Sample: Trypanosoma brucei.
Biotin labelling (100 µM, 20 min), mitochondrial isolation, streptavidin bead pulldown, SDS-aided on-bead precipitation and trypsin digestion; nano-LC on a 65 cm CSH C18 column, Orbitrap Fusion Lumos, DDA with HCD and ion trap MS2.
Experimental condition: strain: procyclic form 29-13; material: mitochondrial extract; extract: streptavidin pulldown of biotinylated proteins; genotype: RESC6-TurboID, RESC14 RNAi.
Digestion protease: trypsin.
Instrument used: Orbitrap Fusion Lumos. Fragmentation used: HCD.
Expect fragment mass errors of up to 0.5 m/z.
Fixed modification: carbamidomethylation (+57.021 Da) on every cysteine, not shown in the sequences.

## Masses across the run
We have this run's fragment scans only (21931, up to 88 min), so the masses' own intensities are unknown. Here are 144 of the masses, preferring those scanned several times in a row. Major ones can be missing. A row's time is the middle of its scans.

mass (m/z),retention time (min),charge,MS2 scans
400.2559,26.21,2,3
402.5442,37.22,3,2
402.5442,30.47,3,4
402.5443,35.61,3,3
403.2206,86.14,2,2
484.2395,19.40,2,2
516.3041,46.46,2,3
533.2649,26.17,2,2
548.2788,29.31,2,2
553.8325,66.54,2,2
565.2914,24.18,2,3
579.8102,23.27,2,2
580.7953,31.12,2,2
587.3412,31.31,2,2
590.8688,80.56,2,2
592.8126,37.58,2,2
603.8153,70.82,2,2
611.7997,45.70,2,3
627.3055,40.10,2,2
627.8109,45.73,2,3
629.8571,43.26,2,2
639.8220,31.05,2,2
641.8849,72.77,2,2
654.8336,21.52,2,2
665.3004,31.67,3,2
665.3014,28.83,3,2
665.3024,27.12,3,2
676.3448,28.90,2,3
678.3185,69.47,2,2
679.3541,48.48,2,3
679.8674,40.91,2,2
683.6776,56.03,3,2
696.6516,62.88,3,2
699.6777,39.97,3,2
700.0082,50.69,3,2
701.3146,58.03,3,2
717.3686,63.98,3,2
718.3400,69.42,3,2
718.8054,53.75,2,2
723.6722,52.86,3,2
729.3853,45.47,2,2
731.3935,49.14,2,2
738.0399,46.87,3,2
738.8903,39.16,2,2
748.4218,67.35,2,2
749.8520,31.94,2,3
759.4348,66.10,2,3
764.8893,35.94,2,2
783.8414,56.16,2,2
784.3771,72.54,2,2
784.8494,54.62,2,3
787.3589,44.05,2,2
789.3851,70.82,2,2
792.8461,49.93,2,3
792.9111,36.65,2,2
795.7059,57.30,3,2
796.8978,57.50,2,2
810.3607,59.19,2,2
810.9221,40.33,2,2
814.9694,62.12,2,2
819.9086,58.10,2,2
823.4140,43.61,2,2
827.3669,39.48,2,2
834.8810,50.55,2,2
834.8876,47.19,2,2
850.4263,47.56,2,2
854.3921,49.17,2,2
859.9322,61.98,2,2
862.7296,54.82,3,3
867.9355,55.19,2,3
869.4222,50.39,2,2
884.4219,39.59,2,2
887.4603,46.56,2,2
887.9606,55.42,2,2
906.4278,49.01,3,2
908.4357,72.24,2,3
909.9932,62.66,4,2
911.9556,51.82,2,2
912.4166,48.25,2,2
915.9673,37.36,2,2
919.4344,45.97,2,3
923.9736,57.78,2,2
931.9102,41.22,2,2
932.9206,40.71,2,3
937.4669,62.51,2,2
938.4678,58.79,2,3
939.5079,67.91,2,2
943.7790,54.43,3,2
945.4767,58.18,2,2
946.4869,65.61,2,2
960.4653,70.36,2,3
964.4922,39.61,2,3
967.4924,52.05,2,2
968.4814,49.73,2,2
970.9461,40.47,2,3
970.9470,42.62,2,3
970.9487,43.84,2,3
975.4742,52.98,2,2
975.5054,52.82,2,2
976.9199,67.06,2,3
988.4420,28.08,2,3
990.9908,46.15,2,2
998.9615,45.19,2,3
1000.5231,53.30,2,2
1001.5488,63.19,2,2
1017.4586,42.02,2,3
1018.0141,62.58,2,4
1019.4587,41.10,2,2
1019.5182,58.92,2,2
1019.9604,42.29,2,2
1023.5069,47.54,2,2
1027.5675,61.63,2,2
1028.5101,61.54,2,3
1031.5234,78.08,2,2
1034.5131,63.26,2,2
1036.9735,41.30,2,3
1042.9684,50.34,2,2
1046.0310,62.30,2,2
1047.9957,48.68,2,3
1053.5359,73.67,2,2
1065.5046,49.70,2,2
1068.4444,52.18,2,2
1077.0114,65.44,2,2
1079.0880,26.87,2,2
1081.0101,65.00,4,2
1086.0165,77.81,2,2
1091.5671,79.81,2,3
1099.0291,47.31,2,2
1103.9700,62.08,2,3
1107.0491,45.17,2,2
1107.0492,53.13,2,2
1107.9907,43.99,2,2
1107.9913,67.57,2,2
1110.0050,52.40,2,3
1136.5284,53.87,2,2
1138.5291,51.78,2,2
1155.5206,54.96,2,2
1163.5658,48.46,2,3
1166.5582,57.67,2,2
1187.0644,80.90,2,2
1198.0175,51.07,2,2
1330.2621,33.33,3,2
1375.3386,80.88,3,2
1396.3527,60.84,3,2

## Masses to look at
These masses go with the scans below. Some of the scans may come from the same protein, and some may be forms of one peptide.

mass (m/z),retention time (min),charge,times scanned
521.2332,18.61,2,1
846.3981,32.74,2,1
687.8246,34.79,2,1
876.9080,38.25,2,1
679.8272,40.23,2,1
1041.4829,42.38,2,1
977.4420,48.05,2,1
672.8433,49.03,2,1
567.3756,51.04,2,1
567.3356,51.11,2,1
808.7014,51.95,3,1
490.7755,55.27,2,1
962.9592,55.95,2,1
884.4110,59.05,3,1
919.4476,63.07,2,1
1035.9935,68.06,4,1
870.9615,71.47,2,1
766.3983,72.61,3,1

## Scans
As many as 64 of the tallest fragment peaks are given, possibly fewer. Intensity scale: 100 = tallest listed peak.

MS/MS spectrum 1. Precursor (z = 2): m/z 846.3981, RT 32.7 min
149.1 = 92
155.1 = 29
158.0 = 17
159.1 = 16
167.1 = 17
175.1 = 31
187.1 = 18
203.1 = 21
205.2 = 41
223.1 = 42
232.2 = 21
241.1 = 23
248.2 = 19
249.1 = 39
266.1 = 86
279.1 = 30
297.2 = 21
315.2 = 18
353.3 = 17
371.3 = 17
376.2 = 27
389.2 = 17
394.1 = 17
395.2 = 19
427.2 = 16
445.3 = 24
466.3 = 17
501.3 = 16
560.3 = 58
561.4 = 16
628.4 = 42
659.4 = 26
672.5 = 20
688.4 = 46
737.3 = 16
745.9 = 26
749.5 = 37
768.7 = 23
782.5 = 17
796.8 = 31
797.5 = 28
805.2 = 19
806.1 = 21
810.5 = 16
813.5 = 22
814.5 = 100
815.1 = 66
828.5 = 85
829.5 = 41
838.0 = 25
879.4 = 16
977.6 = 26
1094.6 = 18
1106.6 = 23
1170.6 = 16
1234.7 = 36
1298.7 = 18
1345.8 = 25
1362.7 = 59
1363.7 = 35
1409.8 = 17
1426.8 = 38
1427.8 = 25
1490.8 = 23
First choice: HQQQELDSM[+15.9949]LAYGR - 99%
Identified fragments: y_1-NH3+ at 158.0; y_1+ at 175.1; y_2+ at 232.2; b_2-H2O+ at 248.2; b_2-NH3+ at 249.1; b_2+ at 266.1; b_3-H2O+ at 376.2; b_3+ at 394.1; y_3+ at 395.2; y_4+ at 466.3; y_7+ at 813.5; b_7+ at 879.4; y_10+ at 1170.6; y_11+ at 1298.7; y_12+ at 1426.8; y_12+ isotope at 1427.8

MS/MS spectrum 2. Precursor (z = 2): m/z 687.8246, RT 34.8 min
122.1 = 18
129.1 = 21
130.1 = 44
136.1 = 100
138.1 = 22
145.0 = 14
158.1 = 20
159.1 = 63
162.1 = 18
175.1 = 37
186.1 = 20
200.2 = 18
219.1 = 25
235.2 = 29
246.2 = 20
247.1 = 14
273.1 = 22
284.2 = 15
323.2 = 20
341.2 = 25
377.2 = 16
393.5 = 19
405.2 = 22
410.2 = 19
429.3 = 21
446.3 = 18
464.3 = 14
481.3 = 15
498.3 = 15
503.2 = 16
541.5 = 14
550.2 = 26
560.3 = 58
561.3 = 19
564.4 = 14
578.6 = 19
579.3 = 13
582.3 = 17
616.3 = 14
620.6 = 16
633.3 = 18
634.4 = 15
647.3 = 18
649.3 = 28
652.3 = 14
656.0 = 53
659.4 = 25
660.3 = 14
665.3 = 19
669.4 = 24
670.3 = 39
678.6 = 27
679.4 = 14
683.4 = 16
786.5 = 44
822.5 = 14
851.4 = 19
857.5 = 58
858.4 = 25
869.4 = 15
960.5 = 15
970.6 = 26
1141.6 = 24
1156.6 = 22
First choice: AM[+15.9949]WLAHVCSQR - 99%
Identified fragments: imm W at 159.1; y_1+ at 175.1; b_2+ at 219.1; a_3+ at 377.2; b_3+ at 405.2; y_7++ at 429.3; y_4+ at 550.2; y_5+ at 649.3; y_10++ at 652.3; y_6+ at 786.5; y_7+ at 857.5; y_7+ isotope at 858.4; y_8+ at 970.6; y_9+ at 1156.6

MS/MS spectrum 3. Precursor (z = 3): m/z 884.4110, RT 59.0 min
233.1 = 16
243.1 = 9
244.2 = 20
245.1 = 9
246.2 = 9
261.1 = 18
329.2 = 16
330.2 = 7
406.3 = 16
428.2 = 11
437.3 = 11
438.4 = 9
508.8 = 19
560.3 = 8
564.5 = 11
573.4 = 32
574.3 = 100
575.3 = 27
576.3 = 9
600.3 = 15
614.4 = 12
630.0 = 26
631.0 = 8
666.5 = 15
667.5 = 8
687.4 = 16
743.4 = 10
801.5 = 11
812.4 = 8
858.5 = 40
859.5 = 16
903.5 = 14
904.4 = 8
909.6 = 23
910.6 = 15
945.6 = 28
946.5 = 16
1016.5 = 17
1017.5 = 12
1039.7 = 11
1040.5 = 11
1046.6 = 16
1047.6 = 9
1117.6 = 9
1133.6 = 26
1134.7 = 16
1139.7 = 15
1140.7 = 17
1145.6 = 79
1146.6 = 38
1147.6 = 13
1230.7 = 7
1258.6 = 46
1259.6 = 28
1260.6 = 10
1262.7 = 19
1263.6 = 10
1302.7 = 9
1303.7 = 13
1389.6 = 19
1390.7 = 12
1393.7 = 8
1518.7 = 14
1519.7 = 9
First choice: DNRVEECLELMESTSGNLPACVK - 99%
Identified fragments: b_4++ at 243.1; y_2+ at 246.2; y_3+ at 406.3; b_8++ at 508.8; b_9++ at 573.4; y_5+ at 574.3; y_5+ isotope at 575.3; b_5+ at 614.4; b_10++ at 630.0; y_6+ at 687.4; b_6+ at 743.4; y_7+ at 801.5; y_8+ at 858.5; y_8+ isotope at 859.5; b_7+ at 903.5; b_7+ isotope at 904.4; y_9+ at 945.6; y_9+ isotope at 946.5; b_8+ at 1016.5; b_8+ isotope at 1017.5; b_18++ at 1039.7; y_10+ at 1046.6; y_10+ isotope at 1047.6; y_11+ at 1133.6; y_11+ isotope at 1134.7; b_9+ at 1145.6; b_9+ isotope at 1146.6; a_10+ at 1230.7; b_10+ at 1258.6; b_10+ isotope at 1259.6; y_12+ at 1262.7; y_12+ isotope at 1263.6; b_11+ at 1389.6; b_11+ isotope at 1390.7; y_13+ at 1393.7; b_12+ at 1518.7; b_12+ isotope at 1519.7

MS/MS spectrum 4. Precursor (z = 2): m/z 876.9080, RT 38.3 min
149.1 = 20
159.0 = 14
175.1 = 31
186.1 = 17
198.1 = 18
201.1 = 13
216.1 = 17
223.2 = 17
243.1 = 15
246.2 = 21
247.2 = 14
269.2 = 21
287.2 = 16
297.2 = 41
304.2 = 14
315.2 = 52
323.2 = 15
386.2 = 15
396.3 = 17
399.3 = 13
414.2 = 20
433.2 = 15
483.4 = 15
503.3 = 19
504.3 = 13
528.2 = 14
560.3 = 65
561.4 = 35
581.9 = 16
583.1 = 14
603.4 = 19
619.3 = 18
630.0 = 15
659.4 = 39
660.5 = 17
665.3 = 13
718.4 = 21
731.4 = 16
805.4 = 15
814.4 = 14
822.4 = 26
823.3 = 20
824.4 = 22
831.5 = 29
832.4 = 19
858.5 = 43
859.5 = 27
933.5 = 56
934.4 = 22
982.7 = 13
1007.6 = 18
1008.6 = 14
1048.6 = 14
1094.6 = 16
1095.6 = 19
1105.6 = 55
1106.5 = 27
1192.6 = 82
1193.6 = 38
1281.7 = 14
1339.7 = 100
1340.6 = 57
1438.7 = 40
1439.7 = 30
First choice: GGTVVFSGDGGTVGEEER - 99%
Identified fragments: y_1+ at 175.1; b_3-H2O+ at 198.1; b_3+ at 216.1; a_4+ or y_2-NH3+ at 287.2; b_4-H2O+ at 297.2; y_2+ at 304.2; b_4+ at 315.2; a_5+ at 386.2; b_5-H2O+ at 396.3; b_5+ at 414.2; y_3+ at 433.2; y_5+ at 619.3; y_6+ at 718.4; y_8-H2O+ at 858.5; y_9+ at 933.5; y_10+ at 1048.6; y_11+ at 1105.6; y_11+ isotope at 1106.5; y_12+ at 1192.6; y_12+ isotope at 1193.6; y_13+ at 1339.7; y_13+ isotope at 1340.6; y_14+ at 1438.7; y_14+ isotope at 1439.7

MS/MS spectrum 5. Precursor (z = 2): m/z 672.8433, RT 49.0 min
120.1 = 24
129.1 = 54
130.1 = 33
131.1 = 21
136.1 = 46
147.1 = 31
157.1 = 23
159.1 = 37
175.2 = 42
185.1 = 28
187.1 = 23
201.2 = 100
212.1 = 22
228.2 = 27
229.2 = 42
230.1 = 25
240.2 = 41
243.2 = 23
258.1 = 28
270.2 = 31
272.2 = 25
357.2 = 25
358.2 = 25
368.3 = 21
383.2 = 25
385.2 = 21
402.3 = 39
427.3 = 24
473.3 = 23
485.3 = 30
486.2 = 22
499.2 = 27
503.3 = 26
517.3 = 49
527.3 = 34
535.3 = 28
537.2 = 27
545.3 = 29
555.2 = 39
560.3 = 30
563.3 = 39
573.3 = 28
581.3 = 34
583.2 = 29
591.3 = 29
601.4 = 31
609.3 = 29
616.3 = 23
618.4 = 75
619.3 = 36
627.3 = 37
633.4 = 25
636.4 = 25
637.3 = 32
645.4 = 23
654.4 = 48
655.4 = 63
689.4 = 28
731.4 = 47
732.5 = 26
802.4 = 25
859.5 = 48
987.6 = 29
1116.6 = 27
First choice: DIEQQITDLNR - 99%
Identified fragments: y_1-H2O+ at 157.1; y_1+ at 175.2; a_2+ at 201.2; b_2+ at 229.2; y_2-NH3+ at 272.2; b_3+ at 358.2; y_3-NH3+ at 385.2; y_3+ at 402.3; b_4+ at 486.2; y_4-H2O+ at 499.2; y_4+ at 517.3; y_5+ at 618.4; y_5+ isotope at 619.3; y_6+ at 731.4; y_6+ isotope at 732.5; y_7+ at 859.5; y_8+ at 987.6; y_9+ at 1116.6

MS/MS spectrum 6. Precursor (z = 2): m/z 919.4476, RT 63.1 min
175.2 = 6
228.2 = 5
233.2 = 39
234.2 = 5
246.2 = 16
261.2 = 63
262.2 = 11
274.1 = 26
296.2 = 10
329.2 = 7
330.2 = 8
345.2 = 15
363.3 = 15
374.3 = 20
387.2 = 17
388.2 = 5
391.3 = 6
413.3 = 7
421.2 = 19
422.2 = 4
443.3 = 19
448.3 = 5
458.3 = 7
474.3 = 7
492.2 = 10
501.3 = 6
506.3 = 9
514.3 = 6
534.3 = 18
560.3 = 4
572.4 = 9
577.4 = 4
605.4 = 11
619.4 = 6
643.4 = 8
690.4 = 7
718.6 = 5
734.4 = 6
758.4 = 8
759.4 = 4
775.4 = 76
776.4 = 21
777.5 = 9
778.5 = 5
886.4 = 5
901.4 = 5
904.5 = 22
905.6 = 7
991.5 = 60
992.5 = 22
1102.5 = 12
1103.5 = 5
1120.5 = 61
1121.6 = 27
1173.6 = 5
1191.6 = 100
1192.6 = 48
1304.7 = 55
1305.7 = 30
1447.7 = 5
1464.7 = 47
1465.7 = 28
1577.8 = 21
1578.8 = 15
First choice: IFLCLAESEPWETSR - 99%
Identified fragments: y_1+ at 175.2; a_2+ at 233.2; b_2+ at 261.2; y_2+ at 262.2; y_3-H2O+ at 345.2; y_3+ at 363.3; b_3+ at 374.3; y_4-H2O+ at 474.3; y_4+ at 492.2; a_4+ at 506.3; b_4+ at 534.3; a_5+ at 619.4; a_6+ at 690.4; b_6+ at 718.6; y_6-NH3+ at 758.4; y_6-NH3+ isotope at 759.4; y_6+ at 775.4; y_6+ isotope at 776.4; y_7-H2O+ at 886.4; y_7+ at 904.5; y_7+ isotope at 905.6; y_8+ at 991.5; y_8+ isotope at 992.5; y_9-H2O+ at 1102.5; y_9+ at 1120.5; y_9+ isotope at 1121.6; y_10-H2O+ at 1173.6; y_10+ at 1191.6; y_10+ isotope at 1192.6; y_11+ at 1304.7; y_11+ isotope at 1305.7; y_12+ at 1464.7; y_12+ isotope at 1465.7; y_13+ at 1577.8; y_13+ isotope at 1578.8

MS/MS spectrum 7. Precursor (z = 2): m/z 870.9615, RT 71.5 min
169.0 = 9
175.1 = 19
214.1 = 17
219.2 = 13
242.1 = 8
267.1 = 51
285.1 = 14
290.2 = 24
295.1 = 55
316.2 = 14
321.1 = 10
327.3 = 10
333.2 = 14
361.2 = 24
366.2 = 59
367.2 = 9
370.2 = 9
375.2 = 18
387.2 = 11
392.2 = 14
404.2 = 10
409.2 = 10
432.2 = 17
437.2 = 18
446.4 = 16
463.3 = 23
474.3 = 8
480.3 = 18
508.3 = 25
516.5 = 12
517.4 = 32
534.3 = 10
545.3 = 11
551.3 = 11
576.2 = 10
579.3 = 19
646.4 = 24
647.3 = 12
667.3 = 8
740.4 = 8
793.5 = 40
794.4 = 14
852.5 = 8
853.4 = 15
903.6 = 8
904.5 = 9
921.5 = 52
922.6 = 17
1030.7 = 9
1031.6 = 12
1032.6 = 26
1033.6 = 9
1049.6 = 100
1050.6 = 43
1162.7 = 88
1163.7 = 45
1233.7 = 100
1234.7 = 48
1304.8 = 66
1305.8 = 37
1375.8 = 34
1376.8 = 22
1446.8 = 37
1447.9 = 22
First choice: FFAAAALQQFEAASIR - 99%
Identified fragments: y_1+ at 175.1; a_2+ at 267.1; b_2+ at 295.1; b_3+ at 366.2; b_3+ isotope at 367.2; y_3+ at 375.2; a_4+ at 409.2; b_4+ at 437.2; y_4+ at 446.4; a_5+ at 480.3; b_5+ at 508.3; y_9-H2O++ at 516.5; y_5+ at 517.4; a_6+ at 551.3; b_6+ at 579.3; y_6+ at 646.4; y_6+ isotope at 647.3; y_7+ at 793.5; y_7+ isotope at 794.4; y_8+ at 921.5; y_8+ isotope at 922.6; y_9-H2O+ at 1031.6; y_9-NH3+ at 1032.6; y_9-NH3+ isotope at 1033.6; y_9+ at 1049.6; y_9+ isotope at 1050.6; y_10+ at 1162.7; y_10+ isotope at 1163.7; y_11+ at 1233.7; y_11+ isotope at 1234.7; y_12+ at 1304.8; y_12+ isotope at 1305.8; y_13+ at 1375.8; y_13+ isotope at 1376.8; y_14+ at 1446.8; y_14+ isotope at 1447.9

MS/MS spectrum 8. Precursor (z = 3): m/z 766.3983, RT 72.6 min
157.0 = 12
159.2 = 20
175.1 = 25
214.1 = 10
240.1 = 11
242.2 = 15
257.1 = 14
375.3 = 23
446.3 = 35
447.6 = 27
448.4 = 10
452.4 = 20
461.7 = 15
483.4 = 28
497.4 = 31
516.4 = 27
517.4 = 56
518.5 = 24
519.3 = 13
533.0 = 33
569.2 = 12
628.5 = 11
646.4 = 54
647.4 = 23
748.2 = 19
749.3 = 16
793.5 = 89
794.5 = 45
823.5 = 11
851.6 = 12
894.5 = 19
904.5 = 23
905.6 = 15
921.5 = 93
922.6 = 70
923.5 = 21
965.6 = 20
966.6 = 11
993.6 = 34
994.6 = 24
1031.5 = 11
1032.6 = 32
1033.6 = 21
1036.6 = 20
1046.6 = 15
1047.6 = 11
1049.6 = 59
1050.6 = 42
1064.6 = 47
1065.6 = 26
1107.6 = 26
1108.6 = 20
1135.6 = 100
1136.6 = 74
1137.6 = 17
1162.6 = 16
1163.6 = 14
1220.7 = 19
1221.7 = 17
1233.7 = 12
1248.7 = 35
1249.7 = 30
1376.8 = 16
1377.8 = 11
Compared with scan 7, the neutral mass is about 556.26 Da heavier. Recurring here: scan 7's y_4+, y_5+, y_6+, y_7+, y_8+, y_9+, y_10+ and y_11+. Shifted by that mass: scan 7's b_2+ to 851.6 (b_7+ here), b_4+ to 993.6 (b_9+ here), b_5+ to 1064.6 (b_10+ here), b_6+ to 1135.6 (b_11+ here).
First choice: VDADRFFAAAALQQFEAASIR - 99%
Identified fragments: y_1+ at 175.1; y_3+ at 375.3; y_4+ at 446.3; b_8++ at 461.7; b_9++ at 497.4; y_5+ at 517.4; y_5+ isotope at 518.5; b_10++ at 533.0; y_6-H2O+ at 628.5; y_6+ at 646.4; y_6+ isotope at 647.4; y_7+ at 793.5; y_7+ isotope at 794.5; a_7+ at 823.5; b_7+ at 851.6; a_8+ at 894.5; b_8-H2O+ or y_8-NH3+ at 904.5; y_8+ at 921.5; a_9+ at 965.6; b_9+ at 993.6; b_9+ isotope at 994.6; y_9-H2O+ at 1031.5; y_9-NH3+ at 1032.6; y_9-NH3+ isotope at 1033.6; b_10-H2O+ at 1046.6; b_10-H2O+ isotope at 1047.6; y_9+ at 1049.6; y_9+ isotope at 1050.6; b_10+ at 1064.6; b_10+ isotope at 1065.6; b_11+ at 1135.6; b_11+ isotope at 1136.6; y_10+ at 1162.6; y_10+ isotope at 1163.6; y_11+ at 1233.7; b_12+ at 1248.7; b_12+ isotope at 1249.7; b_13+ at 1376.8; b_13+ isotope at 1377.8

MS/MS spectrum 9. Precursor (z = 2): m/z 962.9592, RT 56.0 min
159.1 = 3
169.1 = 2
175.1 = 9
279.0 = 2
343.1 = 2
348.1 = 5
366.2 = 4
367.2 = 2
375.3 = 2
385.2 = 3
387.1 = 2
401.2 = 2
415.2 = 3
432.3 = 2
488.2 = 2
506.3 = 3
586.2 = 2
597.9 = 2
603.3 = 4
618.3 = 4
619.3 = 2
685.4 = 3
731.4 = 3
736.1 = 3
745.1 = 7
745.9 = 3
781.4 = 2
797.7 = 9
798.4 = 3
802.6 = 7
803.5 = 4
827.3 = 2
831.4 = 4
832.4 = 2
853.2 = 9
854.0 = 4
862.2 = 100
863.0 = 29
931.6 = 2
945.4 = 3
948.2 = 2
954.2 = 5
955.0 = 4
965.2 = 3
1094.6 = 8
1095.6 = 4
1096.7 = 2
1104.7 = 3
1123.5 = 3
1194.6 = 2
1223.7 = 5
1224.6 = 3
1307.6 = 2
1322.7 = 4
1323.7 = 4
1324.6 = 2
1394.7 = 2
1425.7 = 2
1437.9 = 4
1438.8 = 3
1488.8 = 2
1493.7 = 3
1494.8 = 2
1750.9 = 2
First choice: SDERDVEYEALSVWAR - 99%
Identified fragments: imm W at 159.1; a_2+ or y_1+ at 175.1; y_3-NH3+ at 415.2; y_3+ at 432.3; b_4+ at 488.2; b_5-NH3+ at 586.2; b_5+ at 603.3; y_5+ at 618.3; b_6-NH3+ at 685.4; y_6+ at 731.4; y_13++ at 797.7; y_7+ at 802.6; b_7+ at 831.4; b_7+ isotope at 832.4; y_14-H2O++ at 853.2; y_14++ at 862.2; y_8+ at 931.6; parent-H2O++ at 954.2; y_9+ at 1094.6; y_9+ isotope at 1095.6; b_9+ at 1123.5; b_10+ at 1194.6; y_10+ at 1223.7; y_10+ isotope at 1224.6; b_11+ at 1307.6; y_11+ at 1322.7; y_11+ isotope at 1323.7; b_12+ at 1394.7; y_12+ at 1437.9; y_12+ isotope at 1438.8; b_13+ at 1493.7; b_13+ isotope at 1494.8; b_15+ at 1750.9

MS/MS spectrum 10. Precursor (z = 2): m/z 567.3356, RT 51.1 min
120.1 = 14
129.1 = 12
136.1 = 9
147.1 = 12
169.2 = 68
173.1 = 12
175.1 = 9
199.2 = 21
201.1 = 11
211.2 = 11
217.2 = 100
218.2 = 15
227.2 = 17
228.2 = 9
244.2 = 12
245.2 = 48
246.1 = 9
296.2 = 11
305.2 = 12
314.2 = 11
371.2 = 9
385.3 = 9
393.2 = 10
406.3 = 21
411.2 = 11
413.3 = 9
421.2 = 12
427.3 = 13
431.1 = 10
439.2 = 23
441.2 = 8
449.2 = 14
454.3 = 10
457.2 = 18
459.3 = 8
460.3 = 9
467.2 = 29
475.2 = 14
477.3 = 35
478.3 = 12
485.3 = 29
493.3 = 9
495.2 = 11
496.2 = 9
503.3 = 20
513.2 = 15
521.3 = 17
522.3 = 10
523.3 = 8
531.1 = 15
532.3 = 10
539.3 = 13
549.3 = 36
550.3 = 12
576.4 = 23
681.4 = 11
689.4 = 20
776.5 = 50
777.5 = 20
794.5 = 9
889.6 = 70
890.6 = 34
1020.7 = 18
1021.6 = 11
First choice: IMLSLVATSAK - 99%
Identified fragments: y_1-H2O+ at 129.1; y_1+ at 147.1; y_2-NH3+ at 201.1; a_2+ at 217.2; y_2+ at 218.2; b_2-H2O+ at 227.2; b_2+ at 245.2; y_3+ at 305.2; y_4+ at 406.3; b_4-H2O+ at 427.3; y_5-H2O+ at 459.3; y_5-NH3+ at 460.3; y_5+ at 477.3; y_5+ isotope at 478.3; y_6+ at 576.4; y_7+ at 689.4; y_8+ at 776.5; y_8+ isotope at 777.5; y_9+ at 889.6; y_9+ isotope at 890.6; y_10+ at 1020.7; y_10+ isotope at 1021.6

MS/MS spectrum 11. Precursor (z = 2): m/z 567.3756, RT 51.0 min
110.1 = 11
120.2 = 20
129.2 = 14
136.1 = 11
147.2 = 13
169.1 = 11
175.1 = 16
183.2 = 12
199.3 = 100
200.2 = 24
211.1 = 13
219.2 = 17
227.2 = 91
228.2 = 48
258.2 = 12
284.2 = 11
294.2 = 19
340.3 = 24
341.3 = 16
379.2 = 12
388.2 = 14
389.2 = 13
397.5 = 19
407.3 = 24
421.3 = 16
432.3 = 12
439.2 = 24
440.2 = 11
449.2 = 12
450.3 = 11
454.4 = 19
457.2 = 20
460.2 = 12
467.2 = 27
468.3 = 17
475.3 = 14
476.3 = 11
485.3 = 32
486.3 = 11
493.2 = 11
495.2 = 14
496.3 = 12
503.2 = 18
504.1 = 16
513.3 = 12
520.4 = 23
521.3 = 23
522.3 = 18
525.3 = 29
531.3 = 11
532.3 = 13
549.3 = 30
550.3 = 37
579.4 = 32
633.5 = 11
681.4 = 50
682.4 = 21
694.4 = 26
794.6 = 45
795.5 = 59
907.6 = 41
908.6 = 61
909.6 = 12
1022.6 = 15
First choice: LLLLGVHLQK - 99%
Identified fragments: imm H at 110.1; y_1-H2O+ at 129.2; y_1+ at 147.2; a_2+ at 199.3; b_2+ at 227.2; y_2-NH3+ at 258.2; b_3+ at 340.3; y_3+ at 388.2; y_8++ at 454.4; y_4+ at 525.3; y_6+ at 681.4; y_6+ isotope at 682.4; y_7+ at 794.6; y_8+ at 907.6

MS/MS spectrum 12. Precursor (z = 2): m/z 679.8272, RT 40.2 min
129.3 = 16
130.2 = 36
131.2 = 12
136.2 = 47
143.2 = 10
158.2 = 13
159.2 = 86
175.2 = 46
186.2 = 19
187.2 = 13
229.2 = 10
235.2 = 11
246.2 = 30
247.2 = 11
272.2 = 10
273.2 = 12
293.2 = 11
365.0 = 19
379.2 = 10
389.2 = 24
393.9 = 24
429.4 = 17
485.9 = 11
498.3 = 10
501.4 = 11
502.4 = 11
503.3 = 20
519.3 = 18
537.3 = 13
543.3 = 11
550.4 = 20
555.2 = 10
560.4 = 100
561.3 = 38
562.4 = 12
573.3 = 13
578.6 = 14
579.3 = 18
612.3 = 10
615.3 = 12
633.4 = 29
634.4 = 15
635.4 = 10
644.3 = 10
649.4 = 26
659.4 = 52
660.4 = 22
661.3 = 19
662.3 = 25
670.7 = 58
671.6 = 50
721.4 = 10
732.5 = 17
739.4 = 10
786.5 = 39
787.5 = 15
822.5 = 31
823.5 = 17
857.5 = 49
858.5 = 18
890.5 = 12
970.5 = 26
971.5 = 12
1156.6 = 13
Compared with scan 2, this peptide measures about 15.99 Da lighter. Recurring here: that scan's y_4+, y_5+, y_6+, y_7+, y_7++, y_8+ and y_9+. Moved by the same mass, divided by the ion's charge: that scan's b_3+ to 389.2, y_10++ to 644.3.
First choice: AMWLAHVCSQR - 99%
Identified fragments: y_1-NH3+ at 158.2; imm W at 159.2; y_1+ or a_2+ at 175.2; b_3+ at 389.2; y_6++ at 393.9; y_7++ at 429.4; b_4+ at 502.4; y_4+ at 550.4; b_5+ at 573.3; y_10++ at 644.3; y_5+ at 649.4; parent-H2O++ at 670.7; y_6+ at 786.5; y_6+ isotope at 787.5; y_7+ at 857.5; y_7+ isotope at 858.5; y_8+ at 970.5; y_8+ isotope at 971.5; y_9+ at 1156.6

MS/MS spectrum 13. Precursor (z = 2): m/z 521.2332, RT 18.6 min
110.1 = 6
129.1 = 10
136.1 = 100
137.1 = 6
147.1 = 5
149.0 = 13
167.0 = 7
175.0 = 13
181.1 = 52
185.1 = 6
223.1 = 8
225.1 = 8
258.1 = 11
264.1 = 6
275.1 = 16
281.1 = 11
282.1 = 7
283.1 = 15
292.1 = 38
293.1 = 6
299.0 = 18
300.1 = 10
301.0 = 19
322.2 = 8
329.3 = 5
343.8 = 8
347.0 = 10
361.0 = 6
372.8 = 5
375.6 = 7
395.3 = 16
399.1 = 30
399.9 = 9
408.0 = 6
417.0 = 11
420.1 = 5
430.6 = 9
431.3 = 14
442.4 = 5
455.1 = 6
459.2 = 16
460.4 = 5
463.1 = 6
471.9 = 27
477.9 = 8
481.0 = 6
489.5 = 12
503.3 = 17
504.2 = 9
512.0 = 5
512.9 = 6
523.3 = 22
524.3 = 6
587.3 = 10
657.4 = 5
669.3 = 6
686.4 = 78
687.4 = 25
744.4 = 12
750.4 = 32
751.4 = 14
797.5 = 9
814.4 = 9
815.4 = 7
First choice: YQYQHM[+15.9949]R - 98%
Identified fragments: imm H at 110.1; y_1+ at 175.0; a_2+ at 264.1; b_2-NH3+ at 275.1; b_2+ at 292.1; y_2+ at 322.2; b_3+ at 455.1; y_3+ at 459.2; y_3+ isotope at 460.4; y_4+ at 587.3; y_5+ at 750.4; y_5+ isotope at 751.4

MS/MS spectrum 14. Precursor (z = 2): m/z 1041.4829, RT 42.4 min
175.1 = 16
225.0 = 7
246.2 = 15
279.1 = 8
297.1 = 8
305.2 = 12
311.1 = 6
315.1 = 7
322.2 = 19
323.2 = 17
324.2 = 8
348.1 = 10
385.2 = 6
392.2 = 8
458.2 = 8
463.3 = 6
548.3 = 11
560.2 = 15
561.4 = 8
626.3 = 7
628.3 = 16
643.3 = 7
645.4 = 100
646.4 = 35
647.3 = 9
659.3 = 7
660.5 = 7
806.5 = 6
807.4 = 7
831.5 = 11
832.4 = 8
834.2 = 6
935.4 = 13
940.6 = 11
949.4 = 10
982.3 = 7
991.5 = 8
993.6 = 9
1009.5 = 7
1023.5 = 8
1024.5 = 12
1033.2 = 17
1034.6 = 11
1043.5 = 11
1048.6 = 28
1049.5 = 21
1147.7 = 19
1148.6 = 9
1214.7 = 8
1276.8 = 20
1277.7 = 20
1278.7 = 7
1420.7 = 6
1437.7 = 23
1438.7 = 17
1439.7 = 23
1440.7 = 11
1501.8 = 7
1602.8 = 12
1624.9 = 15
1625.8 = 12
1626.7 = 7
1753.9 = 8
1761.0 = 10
First choice: KAEEGQYEVGCSVPPEFR - 99%
Identified fragments: y_1+ at 175.1; y_2-NH3+ at 305.2; b_3-H2O+ at 311.1; y_2+ at 322.2; b_4+ at 458.2; y_4+ at 548.3; b_6-NH3+ at 626.3; y_5-NH3+ at 628.3; b_6+ at 643.3; y_5+ at 645.4; y_5+ isotope at 646.4; b_7+ at 806.5; y_7+ at 831.5; b_8+ at 935.4; y_8+ at 991.5; b_9+ at 1034.6; y_9+ at 1048.6; y_9+ isotope at 1049.5; y_10+ at 1147.7; y_10+ isotope at 1148.6; y_11+ at 1276.8; y_11+ isotope at 1277.7; b_13-NH3+ at 1420.7; b_13+ at 1437.7; b_13+ isotope at 1438.7; y_12+ at 1439.7; y_12+ isotope at 1440.7; y_14+ at 1624.9; y_14+ isotope at 1625.8; y_15+ at 1753.9

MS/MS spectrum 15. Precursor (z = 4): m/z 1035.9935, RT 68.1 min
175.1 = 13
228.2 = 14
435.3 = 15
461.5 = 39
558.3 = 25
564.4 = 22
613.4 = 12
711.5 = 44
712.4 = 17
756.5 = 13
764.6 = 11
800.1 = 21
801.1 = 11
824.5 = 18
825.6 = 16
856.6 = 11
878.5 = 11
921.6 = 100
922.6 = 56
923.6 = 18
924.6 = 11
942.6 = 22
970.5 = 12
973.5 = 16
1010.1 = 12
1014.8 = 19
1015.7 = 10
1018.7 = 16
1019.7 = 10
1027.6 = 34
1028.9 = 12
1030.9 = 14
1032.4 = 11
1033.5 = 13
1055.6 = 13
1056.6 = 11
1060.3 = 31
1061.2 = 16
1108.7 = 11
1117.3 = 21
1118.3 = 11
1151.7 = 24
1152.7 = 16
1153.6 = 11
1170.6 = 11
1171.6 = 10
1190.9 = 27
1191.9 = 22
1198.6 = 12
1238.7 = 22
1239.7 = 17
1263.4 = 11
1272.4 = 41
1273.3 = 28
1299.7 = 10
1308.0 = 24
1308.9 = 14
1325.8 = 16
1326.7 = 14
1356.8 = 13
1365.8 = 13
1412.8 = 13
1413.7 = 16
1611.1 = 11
First choice: VKDSQPTSVLDENNAYFNPQHDAGTSSSDDPLFEFLR - 90%
Identified fragments: y_1+ at 175.1; b_2+ at 228.2; y_3+ at 435.3; y_7++ at 461.5; b_5+ at 558.3; y_4+ at 564.4; y_5+ at 711.5; y_5+ isotope at 712.4; b_7+ at 756.5; b_14++ at 764.6; b_15++ at 800.1; y_6+ at 824.5; y_7+ at 921.6; y_7+ isotope at 922.6; b_9+ at 942.6; y_8-H2O+ at 1018.7; y_8-H2O+ isotope at 1019.7; a_10+ at 1027.6; b_10+ at 1055.6; y_19++ at 1060.3; y_20++ at 1117.3; y_9+ at 1151.7; b_11+ at 1170.6; y_21++ at 1190.9; y_10+ at 1238.7; y_10+ isotope at 1239.7; y_22++ at 1272.4; b_12+ at 1299.7; y_23++ at 1308.0; y_11+ at 1325.8; y_11+ isotope at 1326.7; y_12+ at 1412.8; b_13+ at 1413.7; b_30++ at 1611.1

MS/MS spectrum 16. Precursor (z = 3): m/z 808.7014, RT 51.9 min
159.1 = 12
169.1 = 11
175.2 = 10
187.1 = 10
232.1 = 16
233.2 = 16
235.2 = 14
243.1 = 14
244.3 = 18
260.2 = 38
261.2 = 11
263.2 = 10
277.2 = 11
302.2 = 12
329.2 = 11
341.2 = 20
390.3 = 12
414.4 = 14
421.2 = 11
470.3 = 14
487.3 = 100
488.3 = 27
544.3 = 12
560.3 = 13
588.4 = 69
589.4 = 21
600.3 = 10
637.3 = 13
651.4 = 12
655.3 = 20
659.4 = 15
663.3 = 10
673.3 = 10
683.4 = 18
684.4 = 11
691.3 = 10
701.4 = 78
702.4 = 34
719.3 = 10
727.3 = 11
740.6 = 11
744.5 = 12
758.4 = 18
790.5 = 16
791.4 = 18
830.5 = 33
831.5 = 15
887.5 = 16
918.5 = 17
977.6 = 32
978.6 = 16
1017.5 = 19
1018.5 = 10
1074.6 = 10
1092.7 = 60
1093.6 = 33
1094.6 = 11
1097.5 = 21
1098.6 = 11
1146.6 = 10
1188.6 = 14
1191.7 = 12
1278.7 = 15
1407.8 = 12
First choice: VCPAGDTCGVESVDFELTPAGSR - 99%
Identified fragments: y_1+ at 175.2; a_2+ at 232.1; y_2-H2O+ or y_5++ at 244.3; b_2+ at 260.2; y_3-NH3+ at 302.2; a_3+ at 329.2; y_4+ at 390.3; y_5+ at 487.3; y_5+ isotope at 488.3; y_6+ at 588.4; y_6+ isotope at 589.4; b_6+ at 600.3; b_7-H2O+ or y_7-H2O+ at 683.4; b_7+ or y_7+ at 701.4; y_8+ at 830.5; y_8+ isotope at 831.5; b_9+ at 918.5; y_9+ at 977.6; y_9+ isotope at 978.6; b_10+ at 1017.5; b_10+ isotope at 1018.5; y_10+ at 1092.7; y_10+ isotope at 1093.6; b_11+ at 1146.6; y_11+ at 1191.7; y_12+ at 1278.7; y_13+ at 1407.8

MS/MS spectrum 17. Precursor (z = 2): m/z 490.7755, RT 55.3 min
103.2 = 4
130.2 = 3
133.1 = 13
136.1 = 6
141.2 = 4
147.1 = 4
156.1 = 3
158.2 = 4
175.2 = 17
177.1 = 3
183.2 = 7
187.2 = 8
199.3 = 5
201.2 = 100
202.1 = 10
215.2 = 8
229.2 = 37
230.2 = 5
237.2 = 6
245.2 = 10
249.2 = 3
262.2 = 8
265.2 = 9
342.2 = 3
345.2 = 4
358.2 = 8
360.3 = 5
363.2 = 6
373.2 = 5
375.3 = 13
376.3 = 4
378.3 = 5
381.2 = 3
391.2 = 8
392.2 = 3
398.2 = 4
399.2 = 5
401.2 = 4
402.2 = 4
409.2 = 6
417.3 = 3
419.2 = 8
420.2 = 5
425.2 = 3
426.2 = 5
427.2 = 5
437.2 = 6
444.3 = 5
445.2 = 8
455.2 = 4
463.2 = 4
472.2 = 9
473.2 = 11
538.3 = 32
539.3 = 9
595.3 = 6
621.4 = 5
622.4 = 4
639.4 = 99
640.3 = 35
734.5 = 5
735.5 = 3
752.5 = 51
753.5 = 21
First choice: DLITYLSR - 99%
Identified fragments: imm Y at 136.1; y_1-NH3+ at 158.2; y_1+ at 175.2; a_2+ at 201.2; b_2+ at 229.2; y_2-NH3+ at 245.2; y_2+ at 262.2; b_3+ at 342.2; y_3-NH3+ at 358.2; y_3+ at 375.3; y_3+ isotope at 376.3; b_4-H2O+ at 425.2; y_4+ at 538.3; y_4+ isotope at 539.3; y_5-H2O+ at 621.4; y_5+ at 639.4; y_5+ isotope at 640.3; y_6-H2O+ at 734.5; y_6+ at 752.5; y_6+ isotope at 753.5

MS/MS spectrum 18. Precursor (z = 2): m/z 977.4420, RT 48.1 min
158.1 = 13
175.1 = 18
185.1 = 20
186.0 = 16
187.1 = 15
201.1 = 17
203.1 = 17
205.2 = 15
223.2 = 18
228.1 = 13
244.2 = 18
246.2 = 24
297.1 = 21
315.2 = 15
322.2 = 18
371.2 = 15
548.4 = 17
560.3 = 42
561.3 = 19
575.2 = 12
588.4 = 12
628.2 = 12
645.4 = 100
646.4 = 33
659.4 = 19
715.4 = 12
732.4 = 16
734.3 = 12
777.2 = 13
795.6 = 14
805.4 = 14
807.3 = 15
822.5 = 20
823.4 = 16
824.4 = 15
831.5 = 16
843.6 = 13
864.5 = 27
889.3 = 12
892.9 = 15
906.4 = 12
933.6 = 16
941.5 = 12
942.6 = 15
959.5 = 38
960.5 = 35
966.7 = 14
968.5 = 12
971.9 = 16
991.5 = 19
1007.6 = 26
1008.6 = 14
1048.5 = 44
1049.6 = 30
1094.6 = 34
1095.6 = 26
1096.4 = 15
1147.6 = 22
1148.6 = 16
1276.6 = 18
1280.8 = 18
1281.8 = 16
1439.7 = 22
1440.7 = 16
Against scan 14, the neutral mass is about 128.08 Da lighter. Shared peaks include that scan's y_4+, y_5+, y_7+, y_8+, y_9+, y_10+, y_11+ and y_12+. Shifted by that mass: that scan's b_8+ to 807.3 (b_7+ here), b_9+ to 906.4 (b_8+ here).
First choice: AEEGQYEVGCSVPPEFR - 99%
Identified fragments: y_1-NH3+ at 158.1; y_1+ at 175.1; b_2+ at 201.1; y_2+ at 322.2; y_4+ at 548.4; y_5+ at 645.4; y_5+ isotope at 646.4; b_7+ at 807.3; y_7+ at 831.5; b_8-NH3+ at 889.3; b_8+ at 906.4; parent-H2O++ at 968.5; y_8+ at 991.5; y_9+ at 1048.5; y_9+ isotope at 1049.6; y_10+ at 1147.6; y_10+ isotope at 1148.6; y_11+ at 1276.6; y_12+ at 1439.7; y_12+ isotope at 1440.7

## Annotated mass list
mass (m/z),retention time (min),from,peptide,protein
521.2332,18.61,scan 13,YQYQHM[+15.9949]R,Uncharacterized protein (Q38B62)
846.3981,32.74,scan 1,HQQQELDSM[+15.9949]LAYGR,Uncharacterized protein (Q38B62)
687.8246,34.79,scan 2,AM[+15.9949]WLAHVCSQR,Uncharacterized protein (Q38B62)
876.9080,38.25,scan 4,GGTVVFSGDGGTVGEEER,Uncharacterized protein (Q38B62)
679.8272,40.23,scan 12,AMWLAHVCSQR,Uncharacterized protein (Q38B62)
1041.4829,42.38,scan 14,KAEEGQYEVGCSVPPEFR,Uncharacterized protein (Q38B62)
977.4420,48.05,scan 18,AEEGQYEVGCSVPPEFR,Uncharacterized protein (Q38B62)
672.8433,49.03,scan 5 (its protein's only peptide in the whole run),DIEQQITDLNR,Tb06.30P15.360 (rests on one peptide)
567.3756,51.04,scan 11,LLLLGVHLQK,Uncharacterized protein (Q38B62)
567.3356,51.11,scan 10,IMLSLVATSAK,Uncharacterized protein (Q38B62)
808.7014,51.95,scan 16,VCPAGDTCGVESVDFELTPAGSR,Uncharacterized protein (Q38B62)
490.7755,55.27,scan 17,DLITYLSR,Uncharacterized protein (Q38B62)
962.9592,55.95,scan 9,SDERDVEYEALSVWAR,Uncharacterized protein (Q38B62)
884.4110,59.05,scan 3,DNRVEECLELMESTSGNLPACVK,Uncharacterized protein (Q38B62)
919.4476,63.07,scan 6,IFLCLAESEPWETSR,Uncharacterized protein (Q38B62)
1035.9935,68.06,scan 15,VKDSQPTSVLDENNAYFNPQHDAGTSSSDDPLFEFLR,Uncharacterized protein (Q38B62)
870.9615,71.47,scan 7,FFAAAALQQFEAASIR,Uncharacterized protein (Q38B62)
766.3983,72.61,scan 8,VDADRFFAAAALQQFEAASIR,Uncharacterized protein (Q38B62)

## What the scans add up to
- Scans 1, 2, 3, 4, 6, 7, 8, 9, 10, 11, 12, 13, 14, 15, 16, 17 and 18: 16 peptides of Uncharacterized protein (Tb10.70.1620, Q38B62). These scans cover residues 94-130, 187-196, 250-267, 289-311, 444-461, 499-513, 539-572, 587-607, 781-791, 872-885, 944-951, 1072-1087 and 1106-1112 of its 1361 residues.